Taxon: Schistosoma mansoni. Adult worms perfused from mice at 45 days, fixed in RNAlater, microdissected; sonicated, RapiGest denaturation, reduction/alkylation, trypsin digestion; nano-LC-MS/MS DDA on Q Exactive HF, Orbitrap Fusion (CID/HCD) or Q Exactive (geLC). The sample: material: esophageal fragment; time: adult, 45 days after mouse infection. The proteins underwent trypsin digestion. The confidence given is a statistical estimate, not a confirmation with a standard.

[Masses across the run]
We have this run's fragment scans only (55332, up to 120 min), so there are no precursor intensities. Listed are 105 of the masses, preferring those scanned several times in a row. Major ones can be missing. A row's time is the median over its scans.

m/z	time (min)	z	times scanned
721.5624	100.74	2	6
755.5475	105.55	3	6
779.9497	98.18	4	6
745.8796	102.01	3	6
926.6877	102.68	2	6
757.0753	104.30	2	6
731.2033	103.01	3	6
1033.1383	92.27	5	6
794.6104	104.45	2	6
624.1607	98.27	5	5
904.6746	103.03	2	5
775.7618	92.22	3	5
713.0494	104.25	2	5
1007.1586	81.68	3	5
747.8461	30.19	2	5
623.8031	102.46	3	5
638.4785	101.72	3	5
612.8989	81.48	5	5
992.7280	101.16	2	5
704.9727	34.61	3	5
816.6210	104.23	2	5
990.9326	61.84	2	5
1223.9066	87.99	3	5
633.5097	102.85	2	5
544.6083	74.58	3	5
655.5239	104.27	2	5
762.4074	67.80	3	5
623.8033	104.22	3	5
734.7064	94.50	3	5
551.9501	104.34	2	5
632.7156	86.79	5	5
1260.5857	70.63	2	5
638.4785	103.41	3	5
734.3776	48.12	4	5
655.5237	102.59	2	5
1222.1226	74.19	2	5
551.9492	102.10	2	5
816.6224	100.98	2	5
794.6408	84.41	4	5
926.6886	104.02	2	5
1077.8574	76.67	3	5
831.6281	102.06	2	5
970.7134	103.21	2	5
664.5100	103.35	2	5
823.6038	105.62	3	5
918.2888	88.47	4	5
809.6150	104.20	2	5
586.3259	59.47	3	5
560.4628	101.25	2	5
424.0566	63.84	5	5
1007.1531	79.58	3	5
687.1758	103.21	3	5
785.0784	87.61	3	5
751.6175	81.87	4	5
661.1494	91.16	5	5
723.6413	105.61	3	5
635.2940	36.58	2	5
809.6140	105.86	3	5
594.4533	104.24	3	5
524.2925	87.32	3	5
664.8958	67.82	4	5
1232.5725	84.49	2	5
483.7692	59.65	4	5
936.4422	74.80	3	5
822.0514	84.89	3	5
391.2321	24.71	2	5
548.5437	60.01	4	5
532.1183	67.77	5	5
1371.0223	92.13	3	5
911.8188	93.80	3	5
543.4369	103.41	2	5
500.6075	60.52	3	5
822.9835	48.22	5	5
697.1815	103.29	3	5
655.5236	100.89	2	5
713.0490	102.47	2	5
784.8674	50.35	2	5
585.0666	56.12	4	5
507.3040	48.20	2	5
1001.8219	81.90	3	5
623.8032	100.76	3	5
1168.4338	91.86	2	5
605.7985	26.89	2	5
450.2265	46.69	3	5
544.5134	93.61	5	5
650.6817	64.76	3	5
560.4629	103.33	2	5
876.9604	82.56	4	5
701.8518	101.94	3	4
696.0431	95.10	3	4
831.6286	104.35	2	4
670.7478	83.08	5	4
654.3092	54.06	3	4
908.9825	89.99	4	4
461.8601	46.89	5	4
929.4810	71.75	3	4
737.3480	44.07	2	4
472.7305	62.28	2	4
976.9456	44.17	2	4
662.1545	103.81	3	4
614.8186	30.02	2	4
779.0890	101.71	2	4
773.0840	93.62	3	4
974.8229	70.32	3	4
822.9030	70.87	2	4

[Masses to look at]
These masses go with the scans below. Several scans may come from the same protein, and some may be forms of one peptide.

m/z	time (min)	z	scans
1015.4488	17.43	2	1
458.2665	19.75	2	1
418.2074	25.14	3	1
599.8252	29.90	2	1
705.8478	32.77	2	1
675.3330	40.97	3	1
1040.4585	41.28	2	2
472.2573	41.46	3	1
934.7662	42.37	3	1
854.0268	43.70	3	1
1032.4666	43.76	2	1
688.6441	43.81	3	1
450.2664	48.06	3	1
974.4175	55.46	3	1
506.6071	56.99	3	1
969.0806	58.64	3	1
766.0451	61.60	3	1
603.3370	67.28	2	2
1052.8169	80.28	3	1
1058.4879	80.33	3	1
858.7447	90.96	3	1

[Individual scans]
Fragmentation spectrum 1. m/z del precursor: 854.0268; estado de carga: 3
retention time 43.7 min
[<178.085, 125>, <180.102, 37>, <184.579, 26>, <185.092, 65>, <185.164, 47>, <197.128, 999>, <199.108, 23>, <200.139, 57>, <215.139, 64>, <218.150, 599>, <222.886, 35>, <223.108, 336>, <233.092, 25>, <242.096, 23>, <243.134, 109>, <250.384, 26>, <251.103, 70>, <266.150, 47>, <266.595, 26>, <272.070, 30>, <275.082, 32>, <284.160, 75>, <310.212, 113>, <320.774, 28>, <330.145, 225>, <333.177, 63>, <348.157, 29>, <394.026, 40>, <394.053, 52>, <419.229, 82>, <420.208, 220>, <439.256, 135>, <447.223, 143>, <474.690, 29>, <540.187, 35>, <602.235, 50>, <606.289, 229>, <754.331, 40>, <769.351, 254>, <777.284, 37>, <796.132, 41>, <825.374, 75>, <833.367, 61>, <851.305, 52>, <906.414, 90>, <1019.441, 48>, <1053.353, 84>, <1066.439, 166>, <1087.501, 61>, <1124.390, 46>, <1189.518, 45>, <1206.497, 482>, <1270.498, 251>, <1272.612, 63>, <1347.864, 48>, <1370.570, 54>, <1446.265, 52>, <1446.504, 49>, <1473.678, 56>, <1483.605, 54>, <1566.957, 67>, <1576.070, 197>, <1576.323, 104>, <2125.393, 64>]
Explained peaks: 200.14 is y2-H2O, 218.15 is y2, 223.11 is a2, 233.09 is b2-H2O, 251.10 is b2, 266.15 is int(SPV-H2O), 284.16 is int(SPV), 310.21 is int(PVI), 330.15 is b3-H2O, 333.18 is y3, 348.16 is b3, 419.23 is a4, 420.21 is y4, 439.26 is int(PVIE), 447.22 is b4, 606.29 is y5, 769.35 is y6, 906.41 is y7, 1066.44 is y8, 1206.50 is y10-CH4SO, 1270.50 is y10, 1483.61 is y12
Top candidate: YSPVIEC[Carbamidomethyl]NNNVGM[Oxidation]C[Carbamidomethyl]HYWSDAK
Est. probability: 99%
From: Collagen IV NC1 domain-containing protein (A0A5K4EZW0)

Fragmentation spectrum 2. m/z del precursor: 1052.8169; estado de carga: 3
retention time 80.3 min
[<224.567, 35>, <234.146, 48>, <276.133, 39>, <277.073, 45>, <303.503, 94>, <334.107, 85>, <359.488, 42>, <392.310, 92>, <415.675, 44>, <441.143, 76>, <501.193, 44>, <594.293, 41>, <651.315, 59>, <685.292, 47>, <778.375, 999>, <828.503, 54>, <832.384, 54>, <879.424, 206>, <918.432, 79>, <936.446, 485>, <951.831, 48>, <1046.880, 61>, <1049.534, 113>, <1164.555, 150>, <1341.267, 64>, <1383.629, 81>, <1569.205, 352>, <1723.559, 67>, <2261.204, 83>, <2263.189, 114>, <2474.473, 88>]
Explained peaks: 234.15 is y2, 334.11 is int(SMD), 594.29 is y5, 651.32 is b6-H2O, 778.38 is y7, 832.38 is b7, 879.42 is y8, 918.43 is y9-H2O, 936.45 is y9, 1049.53 is y10, 1164.56 is y11
Top candidate: LFTGYSYVMGGGVDDLVSMDLGTPSSC[Carbamidomethyl]LSK
Est. probability: 90%
From: Collagen IV NC1 domain-containing protein (A0A5K4EZW0)

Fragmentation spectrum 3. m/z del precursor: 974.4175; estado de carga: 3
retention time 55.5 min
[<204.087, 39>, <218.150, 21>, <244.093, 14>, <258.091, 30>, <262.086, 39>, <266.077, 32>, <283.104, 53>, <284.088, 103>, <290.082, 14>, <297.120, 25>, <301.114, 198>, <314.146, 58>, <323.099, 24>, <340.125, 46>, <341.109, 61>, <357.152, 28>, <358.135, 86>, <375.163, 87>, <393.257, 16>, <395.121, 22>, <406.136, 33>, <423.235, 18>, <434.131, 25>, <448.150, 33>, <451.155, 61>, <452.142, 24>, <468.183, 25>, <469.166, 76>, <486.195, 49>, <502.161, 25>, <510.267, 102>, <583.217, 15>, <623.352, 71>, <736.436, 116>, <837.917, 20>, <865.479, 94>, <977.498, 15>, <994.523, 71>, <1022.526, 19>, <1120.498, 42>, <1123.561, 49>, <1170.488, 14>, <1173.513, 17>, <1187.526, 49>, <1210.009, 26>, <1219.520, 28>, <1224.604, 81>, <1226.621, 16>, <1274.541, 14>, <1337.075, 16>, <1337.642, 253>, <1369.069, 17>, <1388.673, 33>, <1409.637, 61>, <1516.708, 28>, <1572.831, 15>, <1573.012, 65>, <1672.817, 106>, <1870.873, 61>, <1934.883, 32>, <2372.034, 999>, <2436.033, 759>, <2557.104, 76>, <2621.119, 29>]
Explained peaks: 244.09 is int(QD), 258.09 is int(PC[Carbamidomethyl]), 262.09 is int(C[Carbamidomethyl]E-CO), 283.10 is b3-H2O, 284.09 is b3-NH3, 290.08 is int(C[Carbamidomethyl]E), 301.11 is b3, 340.13 is b4-H2O, 341.11 is b4-NH3, 358.14 is b4, 423.24 is y3, 468.18 is b5-H2O, 469.17 is b5-NH3, 486.20 is b5, 502.16 is int(PC[Carbamidomethyl]ED), 510.27 is y4, 623.35 is y5, 736.44 is y6, 865.48 is y7, 977.50 is y8-NH3, 994.52 is y8, 1123.56 is y9, 1210.01 is y19-NH3++, 1224.60 is y10, 1516.71 is y12, 1672.82 is y13, 1870.87 is y15-CH4SO, 1934.88 is y15, 2372.03 is y19-CH4SO, 2436.03 is y19, 2557.10 is y21-CH4SO, 2621.12 is y21
Top candidate: GQDGQPC[Carbamidomethyl]EDM[Oxidation]DREYTEEELISFTR
Est. probability: 98%
From: Collagen IV NC1 domain-containing protein (A0A5K4EZW0)

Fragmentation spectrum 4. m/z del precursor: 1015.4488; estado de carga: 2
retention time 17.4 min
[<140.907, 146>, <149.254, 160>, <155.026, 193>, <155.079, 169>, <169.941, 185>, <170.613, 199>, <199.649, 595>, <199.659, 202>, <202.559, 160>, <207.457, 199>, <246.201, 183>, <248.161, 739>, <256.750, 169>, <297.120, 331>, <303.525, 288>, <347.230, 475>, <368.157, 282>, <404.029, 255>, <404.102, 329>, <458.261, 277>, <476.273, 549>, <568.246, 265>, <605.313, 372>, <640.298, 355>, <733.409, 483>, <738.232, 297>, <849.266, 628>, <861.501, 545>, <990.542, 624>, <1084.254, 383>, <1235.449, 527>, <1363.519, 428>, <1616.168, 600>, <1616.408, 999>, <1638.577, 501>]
Explained peaks: none made
Top candidate: no reliable match

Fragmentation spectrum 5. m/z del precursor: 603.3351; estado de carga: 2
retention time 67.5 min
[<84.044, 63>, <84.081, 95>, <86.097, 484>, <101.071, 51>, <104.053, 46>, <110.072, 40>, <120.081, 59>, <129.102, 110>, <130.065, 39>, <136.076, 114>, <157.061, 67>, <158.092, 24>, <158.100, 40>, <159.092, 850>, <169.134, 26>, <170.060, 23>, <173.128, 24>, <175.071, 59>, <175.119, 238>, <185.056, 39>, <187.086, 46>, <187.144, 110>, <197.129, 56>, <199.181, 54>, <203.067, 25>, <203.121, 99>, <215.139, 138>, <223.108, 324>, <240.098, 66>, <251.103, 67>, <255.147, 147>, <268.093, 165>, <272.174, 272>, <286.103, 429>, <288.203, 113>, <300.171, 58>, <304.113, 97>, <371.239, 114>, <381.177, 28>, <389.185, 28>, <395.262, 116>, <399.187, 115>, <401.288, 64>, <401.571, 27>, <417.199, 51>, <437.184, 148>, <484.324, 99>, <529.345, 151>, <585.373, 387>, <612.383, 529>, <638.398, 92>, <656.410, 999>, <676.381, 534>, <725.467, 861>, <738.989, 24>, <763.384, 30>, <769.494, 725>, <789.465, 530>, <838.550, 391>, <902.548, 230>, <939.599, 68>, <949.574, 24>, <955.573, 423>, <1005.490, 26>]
Explained peaks: 86.10 is immonium L/I, 136.08 is immonium Y, 158.09 is y1-NH3, 159.09 is immonium W, 169.13 is int(VP-CO), 175.12 is y1, 187.14 is int(TL-CO), 197.13 is int(VP), 215.14 is int(TL), 223.11 is a2, 251.10 is b2, 255.15 is y2-NH3, 272.17 is y2, 300.17 is int(WL), 371.24 is y3, 437.18 is b3, 484.32 is y4, 585.37 is y5, 638.40 is y6-H2O, 656.41 is y6, 769.49 is y7, 955.57 is y8
Top candidate: SYWLATLVPR
Est. probability: 90%
From: Collagen IV NC1 domain-containing protein (A0A5K4EZW0)

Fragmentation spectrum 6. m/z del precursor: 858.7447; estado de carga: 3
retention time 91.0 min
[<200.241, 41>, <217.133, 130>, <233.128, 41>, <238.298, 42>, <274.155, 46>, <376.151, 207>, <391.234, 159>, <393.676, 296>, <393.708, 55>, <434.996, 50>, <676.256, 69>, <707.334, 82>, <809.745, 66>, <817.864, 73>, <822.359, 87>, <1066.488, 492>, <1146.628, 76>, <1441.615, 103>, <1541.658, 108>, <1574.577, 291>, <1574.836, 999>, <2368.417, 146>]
Explained peaks: 376.15 is int(PYD), 391.23 is y3, 676.26 is int(PFDSND), 707.33 is y6, 822.36 is y7, 1066.49 is y9, 1441.62 is y12
Top candidate: GLLNSSLGFPFPYDPFDSNDPFK
Est. probability: 60%
From: Epidermal growth factor receptor substrate 15-like 1 (A0A3Q0KST7), if the peptide is right

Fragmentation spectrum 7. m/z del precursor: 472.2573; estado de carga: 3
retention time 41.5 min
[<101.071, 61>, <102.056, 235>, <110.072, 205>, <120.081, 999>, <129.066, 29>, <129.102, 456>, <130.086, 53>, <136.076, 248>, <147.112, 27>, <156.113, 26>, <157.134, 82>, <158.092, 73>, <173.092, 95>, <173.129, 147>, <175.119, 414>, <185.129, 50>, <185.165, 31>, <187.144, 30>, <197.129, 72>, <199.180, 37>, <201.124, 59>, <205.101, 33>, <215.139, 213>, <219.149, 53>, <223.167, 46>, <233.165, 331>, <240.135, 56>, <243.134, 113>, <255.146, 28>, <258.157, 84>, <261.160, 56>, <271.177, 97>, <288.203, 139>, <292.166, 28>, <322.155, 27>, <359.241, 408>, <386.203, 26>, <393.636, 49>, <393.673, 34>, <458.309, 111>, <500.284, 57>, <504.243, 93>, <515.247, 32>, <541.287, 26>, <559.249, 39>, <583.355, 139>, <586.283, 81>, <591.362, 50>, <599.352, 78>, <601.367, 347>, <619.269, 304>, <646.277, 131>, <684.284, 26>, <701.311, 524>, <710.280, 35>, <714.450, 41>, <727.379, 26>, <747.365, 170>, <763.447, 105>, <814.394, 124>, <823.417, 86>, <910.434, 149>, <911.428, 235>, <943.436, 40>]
Explained peaks: 101.07 is immonium Q, 102.06 is immonium E, 120.08 is b2-H2O++, 157.13 is int(LA-CO), 158.09 is y1-NH3, 175.12 is y1, 185.13 is int(LA), 215.14 is int(LE-CO), 240.14 is b2-NH3, 243.13 is int(LE), 271.18 is y2-NH3, 288.20 is y2, 359.24 is y3, 386.20 is b3, 515.25 is b4, 583.36 is y5-H2O, 586.28 is b5, 601.37 is y5, 684.28 is b6-NH3, 701.31 is b6, 714.45 is y6, 814.39 is b7, 943.44 is b8
Top candidate: KQEEADLELALR
Est. probability: 99%
From: Epidermal growth factor receptor substrate 15-like 1 (A0A3Q0KST7)

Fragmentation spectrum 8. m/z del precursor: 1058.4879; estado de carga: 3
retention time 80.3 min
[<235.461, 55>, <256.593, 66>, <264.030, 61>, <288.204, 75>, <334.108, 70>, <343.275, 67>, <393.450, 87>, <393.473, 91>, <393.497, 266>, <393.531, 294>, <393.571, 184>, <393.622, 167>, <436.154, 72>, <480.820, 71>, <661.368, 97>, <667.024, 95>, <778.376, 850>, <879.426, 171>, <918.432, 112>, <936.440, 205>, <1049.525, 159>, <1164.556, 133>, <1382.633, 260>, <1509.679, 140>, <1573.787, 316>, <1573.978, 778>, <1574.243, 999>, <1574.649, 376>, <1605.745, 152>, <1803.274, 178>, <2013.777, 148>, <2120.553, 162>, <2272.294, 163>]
Explained peaks: 334.11 is int(SMD), 778.38 is y7, 879.43 is y8, 918.43 is y9-H2O, 936.44 is y9, 1049.53 is y10, 1164.56 is y11, 1382.63 is y13
Top candidate: LFTGYSYVM[Oxidation]GGGVDDLVSMDLGTPSSC[Carbamidomethyl]LSK at M+1
Est. probability: 60%
From: Collagen IV NC1 domain-containing protein (A0A5K4EZW0), if the peptide is right

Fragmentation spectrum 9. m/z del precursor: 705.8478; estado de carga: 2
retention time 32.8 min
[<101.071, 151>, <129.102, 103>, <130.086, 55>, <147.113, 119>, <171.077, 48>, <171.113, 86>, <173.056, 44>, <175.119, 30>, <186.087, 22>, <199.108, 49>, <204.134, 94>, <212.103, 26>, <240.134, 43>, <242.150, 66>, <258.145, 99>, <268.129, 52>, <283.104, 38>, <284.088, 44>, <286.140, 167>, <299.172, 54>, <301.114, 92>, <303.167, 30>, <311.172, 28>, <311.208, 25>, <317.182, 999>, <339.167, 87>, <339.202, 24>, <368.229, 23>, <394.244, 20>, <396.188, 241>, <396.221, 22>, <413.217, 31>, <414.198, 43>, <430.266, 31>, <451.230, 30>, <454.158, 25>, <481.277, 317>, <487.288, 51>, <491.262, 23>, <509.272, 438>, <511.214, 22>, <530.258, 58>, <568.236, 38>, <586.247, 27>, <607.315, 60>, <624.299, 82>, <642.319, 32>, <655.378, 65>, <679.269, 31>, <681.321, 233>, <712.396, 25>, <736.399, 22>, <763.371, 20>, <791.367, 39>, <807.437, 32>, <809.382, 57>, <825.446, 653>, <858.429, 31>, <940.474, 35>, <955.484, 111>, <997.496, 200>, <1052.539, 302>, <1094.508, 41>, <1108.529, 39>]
Explained peaks: 101.07 is immonium Q, 129.10 is y1-H2O, 130.09 is y1-NH3, 147.11 is y1, 171.08 is int(P[Oxidation]G), 171.11 is int(GL), 173.06 is b2, 186.09 is int(QG), 204.13 is y2, 242.15 is int(LQ), 258.15 is a3, 268.13 is b3-H2O, 286.14 is b3, 299.17 is y3-H2O, 301.11 is int(QGD), 317.18 is y3, 339.17 is int(P[Oxidation]GPA), 339.20 is int(PAGI), 396.19 is b4-H2O, 414.20 is b4, 430.27 is y4, 487.29 is y5, 509.27 is int(P[Oxidation]GPAGI), 568.24 is b6-H2O, 586.25 is b6, 655.38 is y7, 712.40 is y8, 825.45 is y9, 940.47 is y10, 997.50 is y11, 1094.51 is b12, 1108.53 is y12-NH3
Top candidate: DGLQGDP[Oxidation]GPAGIP[Oxidation]GK
Est. probability: 90%
From: Collagen IV NC1 domain-containing protein (A0A5K4EZW0)

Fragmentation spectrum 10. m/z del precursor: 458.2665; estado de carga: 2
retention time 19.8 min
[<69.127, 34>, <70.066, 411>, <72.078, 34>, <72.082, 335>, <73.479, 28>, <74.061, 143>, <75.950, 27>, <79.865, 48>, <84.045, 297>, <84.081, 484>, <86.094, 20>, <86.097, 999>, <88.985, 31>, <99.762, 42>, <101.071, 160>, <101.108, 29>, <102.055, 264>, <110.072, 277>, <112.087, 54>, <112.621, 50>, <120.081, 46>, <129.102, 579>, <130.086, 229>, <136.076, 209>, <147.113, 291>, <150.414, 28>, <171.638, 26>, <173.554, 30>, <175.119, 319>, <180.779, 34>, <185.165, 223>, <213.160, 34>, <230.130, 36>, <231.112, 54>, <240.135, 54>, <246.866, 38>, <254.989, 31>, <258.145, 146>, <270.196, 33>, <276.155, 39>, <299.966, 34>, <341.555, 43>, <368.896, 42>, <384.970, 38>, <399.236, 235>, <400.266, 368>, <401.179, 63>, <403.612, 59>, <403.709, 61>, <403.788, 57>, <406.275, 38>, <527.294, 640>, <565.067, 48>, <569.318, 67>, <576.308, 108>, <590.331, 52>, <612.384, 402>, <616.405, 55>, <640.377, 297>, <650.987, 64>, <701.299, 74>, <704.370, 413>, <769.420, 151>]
Explained peaks: 84.05 is immonium E-H2O, 84.08 is immonium K-NH3, 86.10 is immonium L/I, 101.07 is immonium Q, 101.11 is immonium K, 102.06 is immonium E, 112.09 is immonium R-NH3, 129.10 is y1-H2O, 130.09 is y1-NH3, 147.11 is y1, 258.15 is y2-H2O, 270.20 is b2, 276.16 is y2, 399.24 is b3, 527.29 is b4, 612.38 is a5, 640.38 is b5, 769.42 is b6
Top candidate: RLEQIEK
Est. probability: 95%
From: Epidermal growth factor receptor substrate 15-like 1 (A0A3Q0KST7)

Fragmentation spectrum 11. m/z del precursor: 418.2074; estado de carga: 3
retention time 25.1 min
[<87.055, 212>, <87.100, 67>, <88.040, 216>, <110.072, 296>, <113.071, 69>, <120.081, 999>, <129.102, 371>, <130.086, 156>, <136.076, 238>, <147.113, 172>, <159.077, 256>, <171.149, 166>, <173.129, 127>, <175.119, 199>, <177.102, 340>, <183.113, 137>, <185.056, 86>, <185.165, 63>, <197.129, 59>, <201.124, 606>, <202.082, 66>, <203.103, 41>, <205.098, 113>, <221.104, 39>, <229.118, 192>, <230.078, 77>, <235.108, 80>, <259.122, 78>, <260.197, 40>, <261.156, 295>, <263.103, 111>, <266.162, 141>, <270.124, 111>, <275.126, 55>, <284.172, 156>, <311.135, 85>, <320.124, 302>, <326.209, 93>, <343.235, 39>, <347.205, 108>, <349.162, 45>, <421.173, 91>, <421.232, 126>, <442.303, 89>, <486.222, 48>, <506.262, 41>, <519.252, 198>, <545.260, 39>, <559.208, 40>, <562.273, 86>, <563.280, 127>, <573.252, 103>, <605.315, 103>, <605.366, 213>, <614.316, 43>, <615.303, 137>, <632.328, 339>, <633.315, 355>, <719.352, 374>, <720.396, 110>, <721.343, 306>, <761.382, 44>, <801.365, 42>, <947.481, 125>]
Explained peaks: 87.06 is immonium N, 88.04 is immonium D, 110.07 is immonium H, 120.08 is immonium F, 129.10 is y1-H2O, 130.09 is y1-NH3, 147.11 is y1, 159.08 is b2, 266.16 is y2-H2O, 284.17 is y2, 320.12 is int(GFD), 349.16 is int(PNH), 421.17 is b4, 421.23 is y3, 486.22 is int(PNHH), 615.30 is y5-NH3, 632.33 is y5, 719.35 is y6, 947.48 is y8
Top candidate: TGFDISPNHHK
Est. probability: 99%
From: Purple acid phosphatase (A0A3Q0KN95)

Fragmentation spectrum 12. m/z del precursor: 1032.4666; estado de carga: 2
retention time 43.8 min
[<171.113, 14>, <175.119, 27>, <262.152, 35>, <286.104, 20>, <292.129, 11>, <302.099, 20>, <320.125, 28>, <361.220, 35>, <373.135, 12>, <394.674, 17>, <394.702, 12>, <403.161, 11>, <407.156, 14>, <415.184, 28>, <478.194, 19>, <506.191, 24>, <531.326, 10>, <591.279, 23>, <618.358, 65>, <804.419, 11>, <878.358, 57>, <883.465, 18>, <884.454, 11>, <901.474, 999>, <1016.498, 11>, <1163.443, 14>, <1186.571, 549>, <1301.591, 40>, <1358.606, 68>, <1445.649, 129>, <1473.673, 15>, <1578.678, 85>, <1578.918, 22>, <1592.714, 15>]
Explained peaks: 171.11 is b2, 175.12 is y1, 262.15 is y2, 286.10 is int(GDP[Oxidation]), 292.13 is int(GFS), 302.10 is int(GED), 320.13 is int(DGF), 361.22 is y3, 373.14 is int(SGDP[Oxidation]), 407.16 is int(DGFS), 415.18 is b4, 531.33 is y5, 618.36 is y6, 804.42 is y8, 878.36 is b9, 883.47 is y9-H2O, 884.45 is y9-NH3, 901.47 is y9, 1016.50 is y10, 1163.44 is b12, 1186.57 is y12, 1301.59 is y13, 1358.61 is y14, 1445.65 is y15, 1592.71 is y16
Top candidate: IGEDGFSGDP[Oxidation]GDPGESAVVSR
Est. probability: 75%
From: Collagen IV NC1 domain-containing protein (A0A5K4EZW0), if the peptide is right

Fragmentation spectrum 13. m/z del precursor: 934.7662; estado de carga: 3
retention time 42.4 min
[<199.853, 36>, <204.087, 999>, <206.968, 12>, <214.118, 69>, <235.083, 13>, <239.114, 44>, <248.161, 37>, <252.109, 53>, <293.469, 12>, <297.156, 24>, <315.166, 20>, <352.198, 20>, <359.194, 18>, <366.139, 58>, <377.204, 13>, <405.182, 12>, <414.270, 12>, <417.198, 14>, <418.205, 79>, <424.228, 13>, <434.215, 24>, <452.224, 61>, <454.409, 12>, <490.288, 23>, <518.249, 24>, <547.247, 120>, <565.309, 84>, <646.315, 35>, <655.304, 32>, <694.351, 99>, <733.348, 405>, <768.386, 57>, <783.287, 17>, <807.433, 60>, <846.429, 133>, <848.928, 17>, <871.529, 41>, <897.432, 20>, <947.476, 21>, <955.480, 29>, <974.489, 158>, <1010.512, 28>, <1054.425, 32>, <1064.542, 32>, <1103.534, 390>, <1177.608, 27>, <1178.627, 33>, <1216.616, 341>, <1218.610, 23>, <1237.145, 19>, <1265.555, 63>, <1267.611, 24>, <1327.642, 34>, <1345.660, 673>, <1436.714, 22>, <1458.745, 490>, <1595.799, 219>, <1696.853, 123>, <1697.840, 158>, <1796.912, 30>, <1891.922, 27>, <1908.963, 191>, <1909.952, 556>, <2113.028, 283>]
Explained peaks: 204.09 is HexNAc oxonium, 214.12 is b2, 239.11 is int(TH), 297.16 is b3-H2O, 315.17 is b3, 352.20 is int(THL), 366.14 is HexHexNAc oxonium, 418.21 is y3, 424.23 is a4, 434.22 is b4-H2O, 452.22 is b4, 547.25 is y4, 565.31 is b5, 646.32 is y5, 694.35 is b6, 733.35 is y6, 807.43 is b7, 846.43 is y7, 848.93 is y14++, 955.48 is Y0++, 974.49 is y8, 1064.54 is b9, 1103.53 is y9, 1216.62 is y10, 1327.64 is y11-H2O, 1345.66 is y11, 1458.75 is y12, 1595.80 is y13, 1696.85 is y14, 1909.95 is Y0, 2113.03 is Y1
Top candidate: N[Glycan:HexNAc2Hex3]VTHLEIEQISVENER
Est. probability: 90%
From: Purple acid phosphatase (A0A3Q0KN95)

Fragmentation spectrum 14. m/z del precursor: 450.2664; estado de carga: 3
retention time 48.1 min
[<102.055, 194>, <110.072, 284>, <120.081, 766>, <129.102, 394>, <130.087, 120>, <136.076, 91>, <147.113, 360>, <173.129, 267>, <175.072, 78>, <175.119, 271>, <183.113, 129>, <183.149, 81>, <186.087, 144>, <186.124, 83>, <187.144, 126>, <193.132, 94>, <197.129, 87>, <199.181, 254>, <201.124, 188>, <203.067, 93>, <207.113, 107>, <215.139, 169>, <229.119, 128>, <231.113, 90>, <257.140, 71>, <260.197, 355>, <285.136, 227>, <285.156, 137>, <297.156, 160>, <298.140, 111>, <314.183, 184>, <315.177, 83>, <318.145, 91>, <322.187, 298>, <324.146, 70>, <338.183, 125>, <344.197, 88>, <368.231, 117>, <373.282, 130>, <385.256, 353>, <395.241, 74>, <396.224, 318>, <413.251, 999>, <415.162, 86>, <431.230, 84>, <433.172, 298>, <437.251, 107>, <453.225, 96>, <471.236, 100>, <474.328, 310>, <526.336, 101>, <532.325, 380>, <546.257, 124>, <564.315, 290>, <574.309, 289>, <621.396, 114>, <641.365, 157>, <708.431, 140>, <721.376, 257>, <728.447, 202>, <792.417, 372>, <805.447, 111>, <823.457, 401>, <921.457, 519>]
Explained peaks: 120.08 is immonium F, 129.10 is y1-H2O, 130.09 is y1-NH3, 147.11 is y1, 186.12 is b2, 187.14 is y3++, 260.20 is y2, 285.16 is int(GQV), 297.16 is b3-NH3, 314.18 is b3, 373.28 is y3, 385.26 is a4, 395.24 is b4-H2O, 396.22 is b4-NH3, 413.25 is b4, 474.33 is y4, 526.34 is b5, 621.40 is y5, 641.37 is b6, 708.43 is y6, 805.45 is y7-H2O, 823.46 is y7
Top candidate: KGQVIDSFTIIK
Est. probability: 99%
From: Purple acid phosphatase (A0A3Q0KN95)

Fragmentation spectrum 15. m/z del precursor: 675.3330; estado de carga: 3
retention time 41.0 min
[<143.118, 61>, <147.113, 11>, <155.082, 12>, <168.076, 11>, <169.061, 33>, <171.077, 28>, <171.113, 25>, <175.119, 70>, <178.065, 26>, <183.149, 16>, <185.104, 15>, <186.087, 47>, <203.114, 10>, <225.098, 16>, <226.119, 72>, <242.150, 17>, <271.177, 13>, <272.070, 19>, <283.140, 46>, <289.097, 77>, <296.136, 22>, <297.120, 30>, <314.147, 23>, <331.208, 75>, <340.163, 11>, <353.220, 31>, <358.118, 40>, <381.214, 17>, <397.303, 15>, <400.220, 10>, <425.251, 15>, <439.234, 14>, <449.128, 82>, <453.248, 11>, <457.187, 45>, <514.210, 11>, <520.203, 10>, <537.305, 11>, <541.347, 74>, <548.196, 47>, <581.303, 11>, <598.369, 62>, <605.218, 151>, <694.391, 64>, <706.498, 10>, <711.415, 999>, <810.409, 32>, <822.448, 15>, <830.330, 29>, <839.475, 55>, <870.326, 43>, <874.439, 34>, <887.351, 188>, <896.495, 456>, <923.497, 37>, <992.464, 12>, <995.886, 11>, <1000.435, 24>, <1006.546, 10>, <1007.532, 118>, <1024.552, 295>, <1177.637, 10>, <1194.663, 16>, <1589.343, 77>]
Explained peaks: 143.12 is int(GI-CO), 155.08 is int(GP), 171.08 is int(P[Oxidation]G), 171.11 is int(GI), 175.12 is y1, 186.09 is int(QG), 226.12 is int(PQ), 242.15 is int(IQ), 271.18 is y5++, 272.07 is b2-NH3, 283.14 is int(GPQ), 289.10 is b2, 314.15 is int(QGQ), 331.21 is y3, 340.16 is int(GPQG), 381.21 is int(P[Oxidation]GPI), 449.13 is b3, 520.20 is a4, 537.31 is int(P[Oxidation]GPIGV), 541.35 is y5, 548.20 is b4, 581.30 is int(PQGIQG), 598.37 is y6, 605.22 is b5, 694.39 is y7-NH3, 711.42 is y7, 822.45 is y8-NH3, 830.33 is b7, 839.48 is y8, 870.33 is b8-NH3, 887.35 is b8, 896.50 is y9, 1000.44 is b9, 1007.53 is y10-NH3, 1024.55 is y10, 1177.64 is y12-NH3, 1194.66 is y12
Top candidate: C[Carbamidomethyl]QC[Carbamidomethyl]VGPQGIQGQP[Oxidation]GPIGVR
Est. probability: 90%
From: Collagen IV NC1 domain-containing protein (A0A5K4EZW0)

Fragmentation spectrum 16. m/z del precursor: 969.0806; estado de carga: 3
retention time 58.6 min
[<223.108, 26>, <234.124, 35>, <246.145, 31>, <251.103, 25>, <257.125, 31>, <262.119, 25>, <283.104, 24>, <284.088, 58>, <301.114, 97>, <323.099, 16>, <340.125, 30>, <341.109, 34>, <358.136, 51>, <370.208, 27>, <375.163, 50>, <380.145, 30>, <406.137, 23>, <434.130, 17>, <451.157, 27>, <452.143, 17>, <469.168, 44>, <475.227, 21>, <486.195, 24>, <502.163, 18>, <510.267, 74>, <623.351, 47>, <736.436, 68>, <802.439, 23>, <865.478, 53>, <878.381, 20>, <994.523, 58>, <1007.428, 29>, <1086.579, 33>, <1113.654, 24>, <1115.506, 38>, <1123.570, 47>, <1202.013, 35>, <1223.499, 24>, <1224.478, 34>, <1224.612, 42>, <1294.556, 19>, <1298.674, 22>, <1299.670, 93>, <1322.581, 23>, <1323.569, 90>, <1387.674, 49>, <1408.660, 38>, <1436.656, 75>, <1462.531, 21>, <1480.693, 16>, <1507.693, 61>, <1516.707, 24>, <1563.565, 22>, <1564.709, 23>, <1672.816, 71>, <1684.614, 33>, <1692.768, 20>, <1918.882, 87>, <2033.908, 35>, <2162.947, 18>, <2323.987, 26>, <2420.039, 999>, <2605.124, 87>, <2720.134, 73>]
Compared with scan 3, the neutral mass is about 16.01 Da lighter. Shared peaks include that scan's y5, y6, y7, y8, y9, y10, y12 and y13. Shifted by that mass: scan 3's y15 to 1918.88, y19 to 2420.04, y21 to 2605.12.
Explained peaks: 283.10 is b3-H2O, 284.09 is b3-NH3, 301.11 is b3, 340.13 is b4-H2O, 341.11 is b4-NH3, 358.14 is b4, 469.17 is b5-NH3, 486.20 is b5, 502.16 is int(PC[Carbamidomethyl]ED), 510.27 is y4, 623.35 is y5, 736.44 is y6, 865.48 is y7, 994.52 is y8, 1123.57 is y9, 1202.01 is y19-NH3++, 1224.61 is y10, 1294.56 is y21-NH3++, 1387.67 is y11, 1516.71 is y12, 1672.82 is y13, 1918.88 is y15, 2033.91 is y16, 2162.95 is y17, 2420.04 is y19, 2605.12 is y21, 2720.13 is y22
Top candidate: GQDGQPC[Carbamidomethyl]EDMDREYTEEELISFTR
Est. probability: 99%
From: Collagen IV NC1 domain-containing protein (A0A5K4EZW0)

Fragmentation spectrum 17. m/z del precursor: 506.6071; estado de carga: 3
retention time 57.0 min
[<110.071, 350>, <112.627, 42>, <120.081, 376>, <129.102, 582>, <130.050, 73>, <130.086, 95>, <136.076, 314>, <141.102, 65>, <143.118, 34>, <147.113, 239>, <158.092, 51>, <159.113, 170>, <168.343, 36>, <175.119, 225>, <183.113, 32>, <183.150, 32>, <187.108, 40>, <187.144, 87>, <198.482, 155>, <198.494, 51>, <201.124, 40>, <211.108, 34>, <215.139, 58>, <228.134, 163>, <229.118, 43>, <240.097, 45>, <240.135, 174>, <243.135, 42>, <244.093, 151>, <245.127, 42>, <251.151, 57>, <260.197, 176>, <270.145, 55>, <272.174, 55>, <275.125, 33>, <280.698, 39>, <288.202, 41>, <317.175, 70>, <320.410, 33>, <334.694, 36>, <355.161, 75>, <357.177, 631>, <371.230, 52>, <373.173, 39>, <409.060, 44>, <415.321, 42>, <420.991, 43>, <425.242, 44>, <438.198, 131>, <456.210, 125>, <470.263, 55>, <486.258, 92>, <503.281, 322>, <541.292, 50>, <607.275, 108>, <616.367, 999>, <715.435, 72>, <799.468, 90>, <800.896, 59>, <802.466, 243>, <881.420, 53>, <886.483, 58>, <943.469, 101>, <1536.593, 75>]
Explained peaks: 129.10 is y1-H2O, 130.09 is y1-NH3, 147.11 is y1, 240.14 is b2-H2O, 260.20 is y2, 355.16 is b3-H2O, 357.18 is int(LNE), 371.23 is y3-H2O, 373.17 is b3, 456.21 is b4-H2O, 470.26 is int(LNEI), 486.26 is y4-NH3, 503.28 is y4, 616.37 is y5, 715.44 is y6, 802.47 is y7
Top candidate: EKDTLESVLNEIK
Est. probability: 99%
From: Epidermal growth factor receptor substrate 15-like 1 (A0A3Q0KST7)

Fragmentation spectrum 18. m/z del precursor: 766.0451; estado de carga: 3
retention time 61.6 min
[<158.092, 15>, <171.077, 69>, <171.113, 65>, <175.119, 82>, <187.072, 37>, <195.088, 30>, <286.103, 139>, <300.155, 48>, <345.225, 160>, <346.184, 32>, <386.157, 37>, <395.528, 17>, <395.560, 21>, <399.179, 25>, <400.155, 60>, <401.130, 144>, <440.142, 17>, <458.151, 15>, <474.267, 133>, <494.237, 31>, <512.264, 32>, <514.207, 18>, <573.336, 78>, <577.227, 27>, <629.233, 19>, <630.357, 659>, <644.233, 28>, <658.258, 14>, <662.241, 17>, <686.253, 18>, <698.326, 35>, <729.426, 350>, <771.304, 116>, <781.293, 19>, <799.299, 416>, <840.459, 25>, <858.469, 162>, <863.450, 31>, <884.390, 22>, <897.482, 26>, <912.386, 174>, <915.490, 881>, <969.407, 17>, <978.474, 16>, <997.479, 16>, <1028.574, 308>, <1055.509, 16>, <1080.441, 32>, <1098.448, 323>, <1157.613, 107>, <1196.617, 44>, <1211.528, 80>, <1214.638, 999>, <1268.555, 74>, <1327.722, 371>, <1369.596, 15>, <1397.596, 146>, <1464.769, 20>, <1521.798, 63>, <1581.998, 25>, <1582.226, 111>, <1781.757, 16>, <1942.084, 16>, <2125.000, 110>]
Explained peaks: 158.09 is y1-NH3, 171.08 is int(P[Oxidation]G), 171.11 is b2, 175.12 is y1, 187.07 is int(GE), 195.09 is int(GH), 286.10 is int(P[Oxidation]GD), 300.16 is int(IGE), 345.23 is y3, 399.18 is int(GFGH), 401.13 is int(P[Oxidation]GDD), 458.15 is int(P[Oxidation]GDDG), 474.27 is y4, 573.34 is y5, 630.36 is y6, 729.43 is y7, 840.46 is y8-H2O, 858.47 is y8, 863.45 is y17++, 897.48 is y9-H2O, 915.49 is y9, 969.41 is b10, 978.47 is y19++, 1028.57 is y10, 1157.61 is y11, 1196.62 is y12-H2O, 1214.64 is y12, 1268.56 is b13, 1327.72 is y13, 1464.77 is y14, 1521.80 is y15
Top candidate: GLP[Oxidation]GDDGFGHIGEIGEVGVEGLR
Est. probability: 70%
From: Collagen IV NC1 domain-containing protein (A0A5K4EZW0), if the peptide is right

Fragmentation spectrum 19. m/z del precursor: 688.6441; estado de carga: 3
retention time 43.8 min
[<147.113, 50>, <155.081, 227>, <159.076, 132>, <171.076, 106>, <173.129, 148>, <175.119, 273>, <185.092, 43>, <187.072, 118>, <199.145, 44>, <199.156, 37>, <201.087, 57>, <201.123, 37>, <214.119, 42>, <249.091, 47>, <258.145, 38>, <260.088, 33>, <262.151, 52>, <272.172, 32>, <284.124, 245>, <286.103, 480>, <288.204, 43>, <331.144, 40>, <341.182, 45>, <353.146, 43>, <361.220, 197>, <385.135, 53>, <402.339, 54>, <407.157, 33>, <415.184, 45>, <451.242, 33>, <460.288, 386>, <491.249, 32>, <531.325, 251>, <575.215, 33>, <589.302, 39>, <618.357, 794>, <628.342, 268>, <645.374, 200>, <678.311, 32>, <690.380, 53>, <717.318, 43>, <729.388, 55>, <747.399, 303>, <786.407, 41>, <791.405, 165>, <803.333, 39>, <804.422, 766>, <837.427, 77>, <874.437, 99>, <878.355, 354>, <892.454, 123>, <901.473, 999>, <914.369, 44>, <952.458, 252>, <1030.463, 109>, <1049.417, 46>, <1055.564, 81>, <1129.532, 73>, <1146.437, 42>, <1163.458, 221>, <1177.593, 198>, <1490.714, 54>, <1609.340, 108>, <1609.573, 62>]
Explained peaks: 155.08 is int(PG), 159.08 is int(SA), 171.08 is int(P[Oxidation]G), 175.12 is y1, 187.07 is int(GE), 199.15 is int(VV), 258.15 is int(SAV), 260.09 is int(SGD), 262.15 is y2, 284.12 is int(PGE), 286.10 is int(GDP[Oxidation]), 361.22 is y3, 407.16 is int(DGFS), 415.18 is b4, 451.24 is y9++, 460.29 is y4, 531.33 is y5, 618.36 is y6, 729.39 is y7-H2O, 747.40 is y7, 786.41 is y8-H2O, 804.42 is y8, 878.36 is b9, 901.47 is y9, 1163.46 is b12
Top candidate: IGEDGFSGDP[Oxidation]GDPGESAVVSR
Est. probability: 70%
From: Collagen IV NC1 domain-containing protein (A0A5K4EZW0), if the peptide is right

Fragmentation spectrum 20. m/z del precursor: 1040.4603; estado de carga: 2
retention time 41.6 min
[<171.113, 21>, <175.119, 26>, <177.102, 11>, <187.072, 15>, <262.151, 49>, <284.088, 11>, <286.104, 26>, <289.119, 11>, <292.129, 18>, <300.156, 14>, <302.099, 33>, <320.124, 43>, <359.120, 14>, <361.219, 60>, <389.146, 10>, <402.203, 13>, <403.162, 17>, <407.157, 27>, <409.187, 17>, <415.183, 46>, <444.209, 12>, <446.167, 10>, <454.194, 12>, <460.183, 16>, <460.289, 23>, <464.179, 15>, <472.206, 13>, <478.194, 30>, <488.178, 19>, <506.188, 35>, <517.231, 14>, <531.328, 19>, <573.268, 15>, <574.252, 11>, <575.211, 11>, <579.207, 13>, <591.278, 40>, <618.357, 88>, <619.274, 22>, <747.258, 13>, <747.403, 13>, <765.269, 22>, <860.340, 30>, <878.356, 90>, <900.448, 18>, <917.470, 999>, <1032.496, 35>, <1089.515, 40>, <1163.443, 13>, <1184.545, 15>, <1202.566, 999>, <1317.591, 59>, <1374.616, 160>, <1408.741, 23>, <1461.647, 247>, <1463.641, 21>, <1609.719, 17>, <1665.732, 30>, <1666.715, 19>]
Explained peaks: 171.11 is b2, 175.12 is y1, 187.07 is int(GE), 262.15 is y2, 284.09 is int(GED-H2O), 286.10 is int(GDP[Oxidation]), 292.13 is int(GFS), 300.16 is b3, 302.10 is int(GED), 320.12 is int(DGF), 359.12 is int(GEDG), 361.22 is y3, 407.16 is int(DGFS), 415.18 is b4, 444.21 is a5, 454.19 is b5-H2O, 460.29 is y4, 472.21 is b5, 531.33 is y5, 591.28 is a6, 618.36 is y6, 619.27 is b6, 747.40 is y7, 860.34 is b9-H2O, 878.36 is b9, 900.45 is y9-NH3, 917.47 is y9, 1032.50 is y10, 1089.52 is y11, 1163.44 is b12, 1184.55 is y12-H2O, 1202.57 is y12, 1317.59 is y13, 1374.62 is y14, 1461.65 is y15, 1665.73 is y17
Top candidate: IGEDGFSGDP[Oxidation]GDP[Oxidation]GESAVVSR
Est. probability: 75%
From: Collagen IV NC1 domain-containing protein (A0A5K4EZW0), if the peptide is right

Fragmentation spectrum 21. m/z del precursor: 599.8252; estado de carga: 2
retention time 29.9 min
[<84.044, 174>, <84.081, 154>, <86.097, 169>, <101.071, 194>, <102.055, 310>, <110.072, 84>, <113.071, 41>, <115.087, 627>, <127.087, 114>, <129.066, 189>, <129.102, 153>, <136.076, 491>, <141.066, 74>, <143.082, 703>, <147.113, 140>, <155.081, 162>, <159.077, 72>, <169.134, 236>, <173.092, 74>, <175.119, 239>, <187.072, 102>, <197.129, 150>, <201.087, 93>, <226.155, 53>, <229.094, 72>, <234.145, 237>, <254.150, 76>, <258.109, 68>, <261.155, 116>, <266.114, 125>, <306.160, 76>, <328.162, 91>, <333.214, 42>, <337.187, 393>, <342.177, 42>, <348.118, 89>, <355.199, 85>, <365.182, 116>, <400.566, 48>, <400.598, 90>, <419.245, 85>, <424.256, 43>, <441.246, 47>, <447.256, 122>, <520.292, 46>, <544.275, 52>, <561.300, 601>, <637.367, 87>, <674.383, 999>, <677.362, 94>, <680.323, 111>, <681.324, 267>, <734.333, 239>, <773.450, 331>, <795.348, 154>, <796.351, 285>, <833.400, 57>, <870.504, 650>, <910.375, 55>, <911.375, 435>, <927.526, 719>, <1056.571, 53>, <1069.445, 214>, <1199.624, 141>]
Explained peaks: 84.04 is immonium E-H2O, 84.08 is immonium K-NH3, 86.10 is immonium L/I, 102.06 is immonium E, 115.09 is a2, 127.09 is int(GP-CO), 129.10 is y1-H2O, 143.08 is b2, 147.11 is y1, 155.08 is int(GP), 159.08 is int(EG-CO), 169.13 is int(PV-CO), 173.09 is int(AE-CO), 187.07 is int(EG), 197.13 is int(PV), 201.09 is int(AE), 229.09 is int(NN), 234.15 is y2, 254.15 is int(GPV), 258.11 is int(AEG), 328.16 is int(NNV), 333.21 is y3, 342.18 is int(LNN), 424.26 is int(PVLN), 441.25 is int(VLNN), 447.26 is y4, 544.28 is y5-NH3, 561.30 is y5, 637.37 is int(PVLNNV), 674.38 is y6, 773.45 is y7, 870.50 is y8, 927.53 is y9, 1056.57 is y10
Top candidate: AAEGPVLNNVSK
Est. probability: 99%
From: Collagen IV NC1 domain-containing protein (A0A5K4EZW0)
Looks chimeric with: GAGTDDC[Carbamidomethyl]TLMR (2+), giving 129.07 is b2, 175.12 is y1, 306.16 is y2, 419.25 is y3, 520.29 is y4, 680.32 is y5, 795.35 is y6, 910.38 is y7

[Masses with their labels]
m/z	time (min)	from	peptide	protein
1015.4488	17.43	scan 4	unassigned	-
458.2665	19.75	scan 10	RLEQIEK	Epidermal growth factor receptor substrate 15-like 1 (A0A3Q0KST7)
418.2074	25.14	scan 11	TGFDISPNHHK	Purple acid phosphatase (A0A3Q0KN95)
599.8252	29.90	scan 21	AAEGPVLNNVSK	Collagen IV NC1 domain-containing protein (A0A5K4EZW0)
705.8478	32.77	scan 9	DGLQGDP[Oxidation]GPAGIP[Oxidation]GK	Collagen IV NC1 domain-containing protein (A0A5K4EZW0)
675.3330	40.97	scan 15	C[Carbamidomethyl]QC[Carbamidomethyl]VGPQGIQGQP[Oxidation]GPIGVR	Collagen IV NC1 domain-containing protein (A0A5K4EZW0)
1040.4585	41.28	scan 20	IGEDGFSGDP[Oxidation]GDP[Oxidation]GESAVVSR (uncertain)	Collagen IV NC1 domain-containing protein (A0A5K4EZW0), if the peptide is right
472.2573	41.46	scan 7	KQEEADLELALR	Epidermal growth factor receptor substrate 15-like 1 (A0A3Q0KST7)
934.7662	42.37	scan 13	N[Glycan:HexNAc2Hex3]VTHLEIEQISVENER	Purple acid phosphatase (A0A3Q0KN95)
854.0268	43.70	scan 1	YSPVIEC[Carbamidomethyl]NNNVGM[Oxidation]C[Carbamidomethyl]HYWSDAK	Collagen IV NC1 domain-containing protein (A0A5K4EZW0)
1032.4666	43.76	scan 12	IGEDGFSGDP[Oxidation]GDPGESAVVSR (uncertain)	Collagen IV NC1 domain-containing protein (A0A5K4EZW0), if the peptide is right
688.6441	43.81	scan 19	IGEDGFSGDP[Oxidation]GDPGESAVVSR (uncertain)	Collagen IV NC1 domain-containing protein (A0A5K4EZW0), if the peptide is right
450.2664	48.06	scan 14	KGQVIDSFTIIK	Purple acid phosphatase (A0A3Q0KN95)
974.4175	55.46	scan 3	GQDGQPC[Carbamidomethyl]EDM[Oxidation]DREYTEEELISFTR	Collagen IV NC1 domain-containing protein (A0A5K4EZW0)
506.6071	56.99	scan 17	EKDTLESVLNEIK	Epidermal growth factor receptor substrate 15-like 1 (A0A3Q0KST7)
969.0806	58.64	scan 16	GQDGQPC[Carbamidomethyl]EDMDREYTEEELISFTR	Collagen IV NC1 domain-containing protein (A0A5K4EZW0)
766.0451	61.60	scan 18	GLP[Oxidation]GDDGFGHIGEIGEVGVEGLR (uncertain)	Collagen IV NC1 domain-containing protein (A0A5K4EZW0), if the peptide is right
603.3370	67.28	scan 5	SYWLATLVPR	Collagen IV NC1 domain-containing protein (A0A5K4EZW0)
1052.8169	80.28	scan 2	LFTGYSYVMGGGVDDLVSMDLGTPSSC[Carbamidomethyl]LSK	Collagen IV NC1 domain-containing protein (A0A5K4EZW0)
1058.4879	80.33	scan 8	LFTGYSYVM[Oxidation]GGGVDDLVSMDLGTPSSC[Carbamidomethyl]LSK at M+1 (uncertain)	Collagen IV NC1 domain-containing protein (A0A5K4EZW0), if the peptide is right
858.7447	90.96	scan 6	GLLNSSLGFPFPYDPFDSNDPFK (uncertain)	Epidermal growth factor receptor substrate 15-like 1 (A0A3Q0KST7), if the peptide is right

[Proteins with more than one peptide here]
- Scans 1, 2, 3, 5, 9, 15, 16 and 21: 7 peptides of Collagen IV NC1 domain-containing protein (A0A5K4EZW0). These scans cover residues 49-67, 248-271, 358-372, 1573-1602, 1626-1635, 1713-1733 and 1757-1768 of its 1777 residues. Scans 8, 12, 18, 19 and 20 may belong here too.
- Scans 7, 10 and 17: 3 peptides of Epidermal growth factor receptor substrate 15-like 1 (A0A3Q0KST7). These scans cover residues 364-376, 434-440 and 873-884 of its 894 residues. Scan 6 may belong here too.
- Scans 11, 13 and 14: 3 peptides of Purple acid phosphatase (A0A3Q0KN95). These scans cover residues 309-319 and 414-441 of its 465 residues.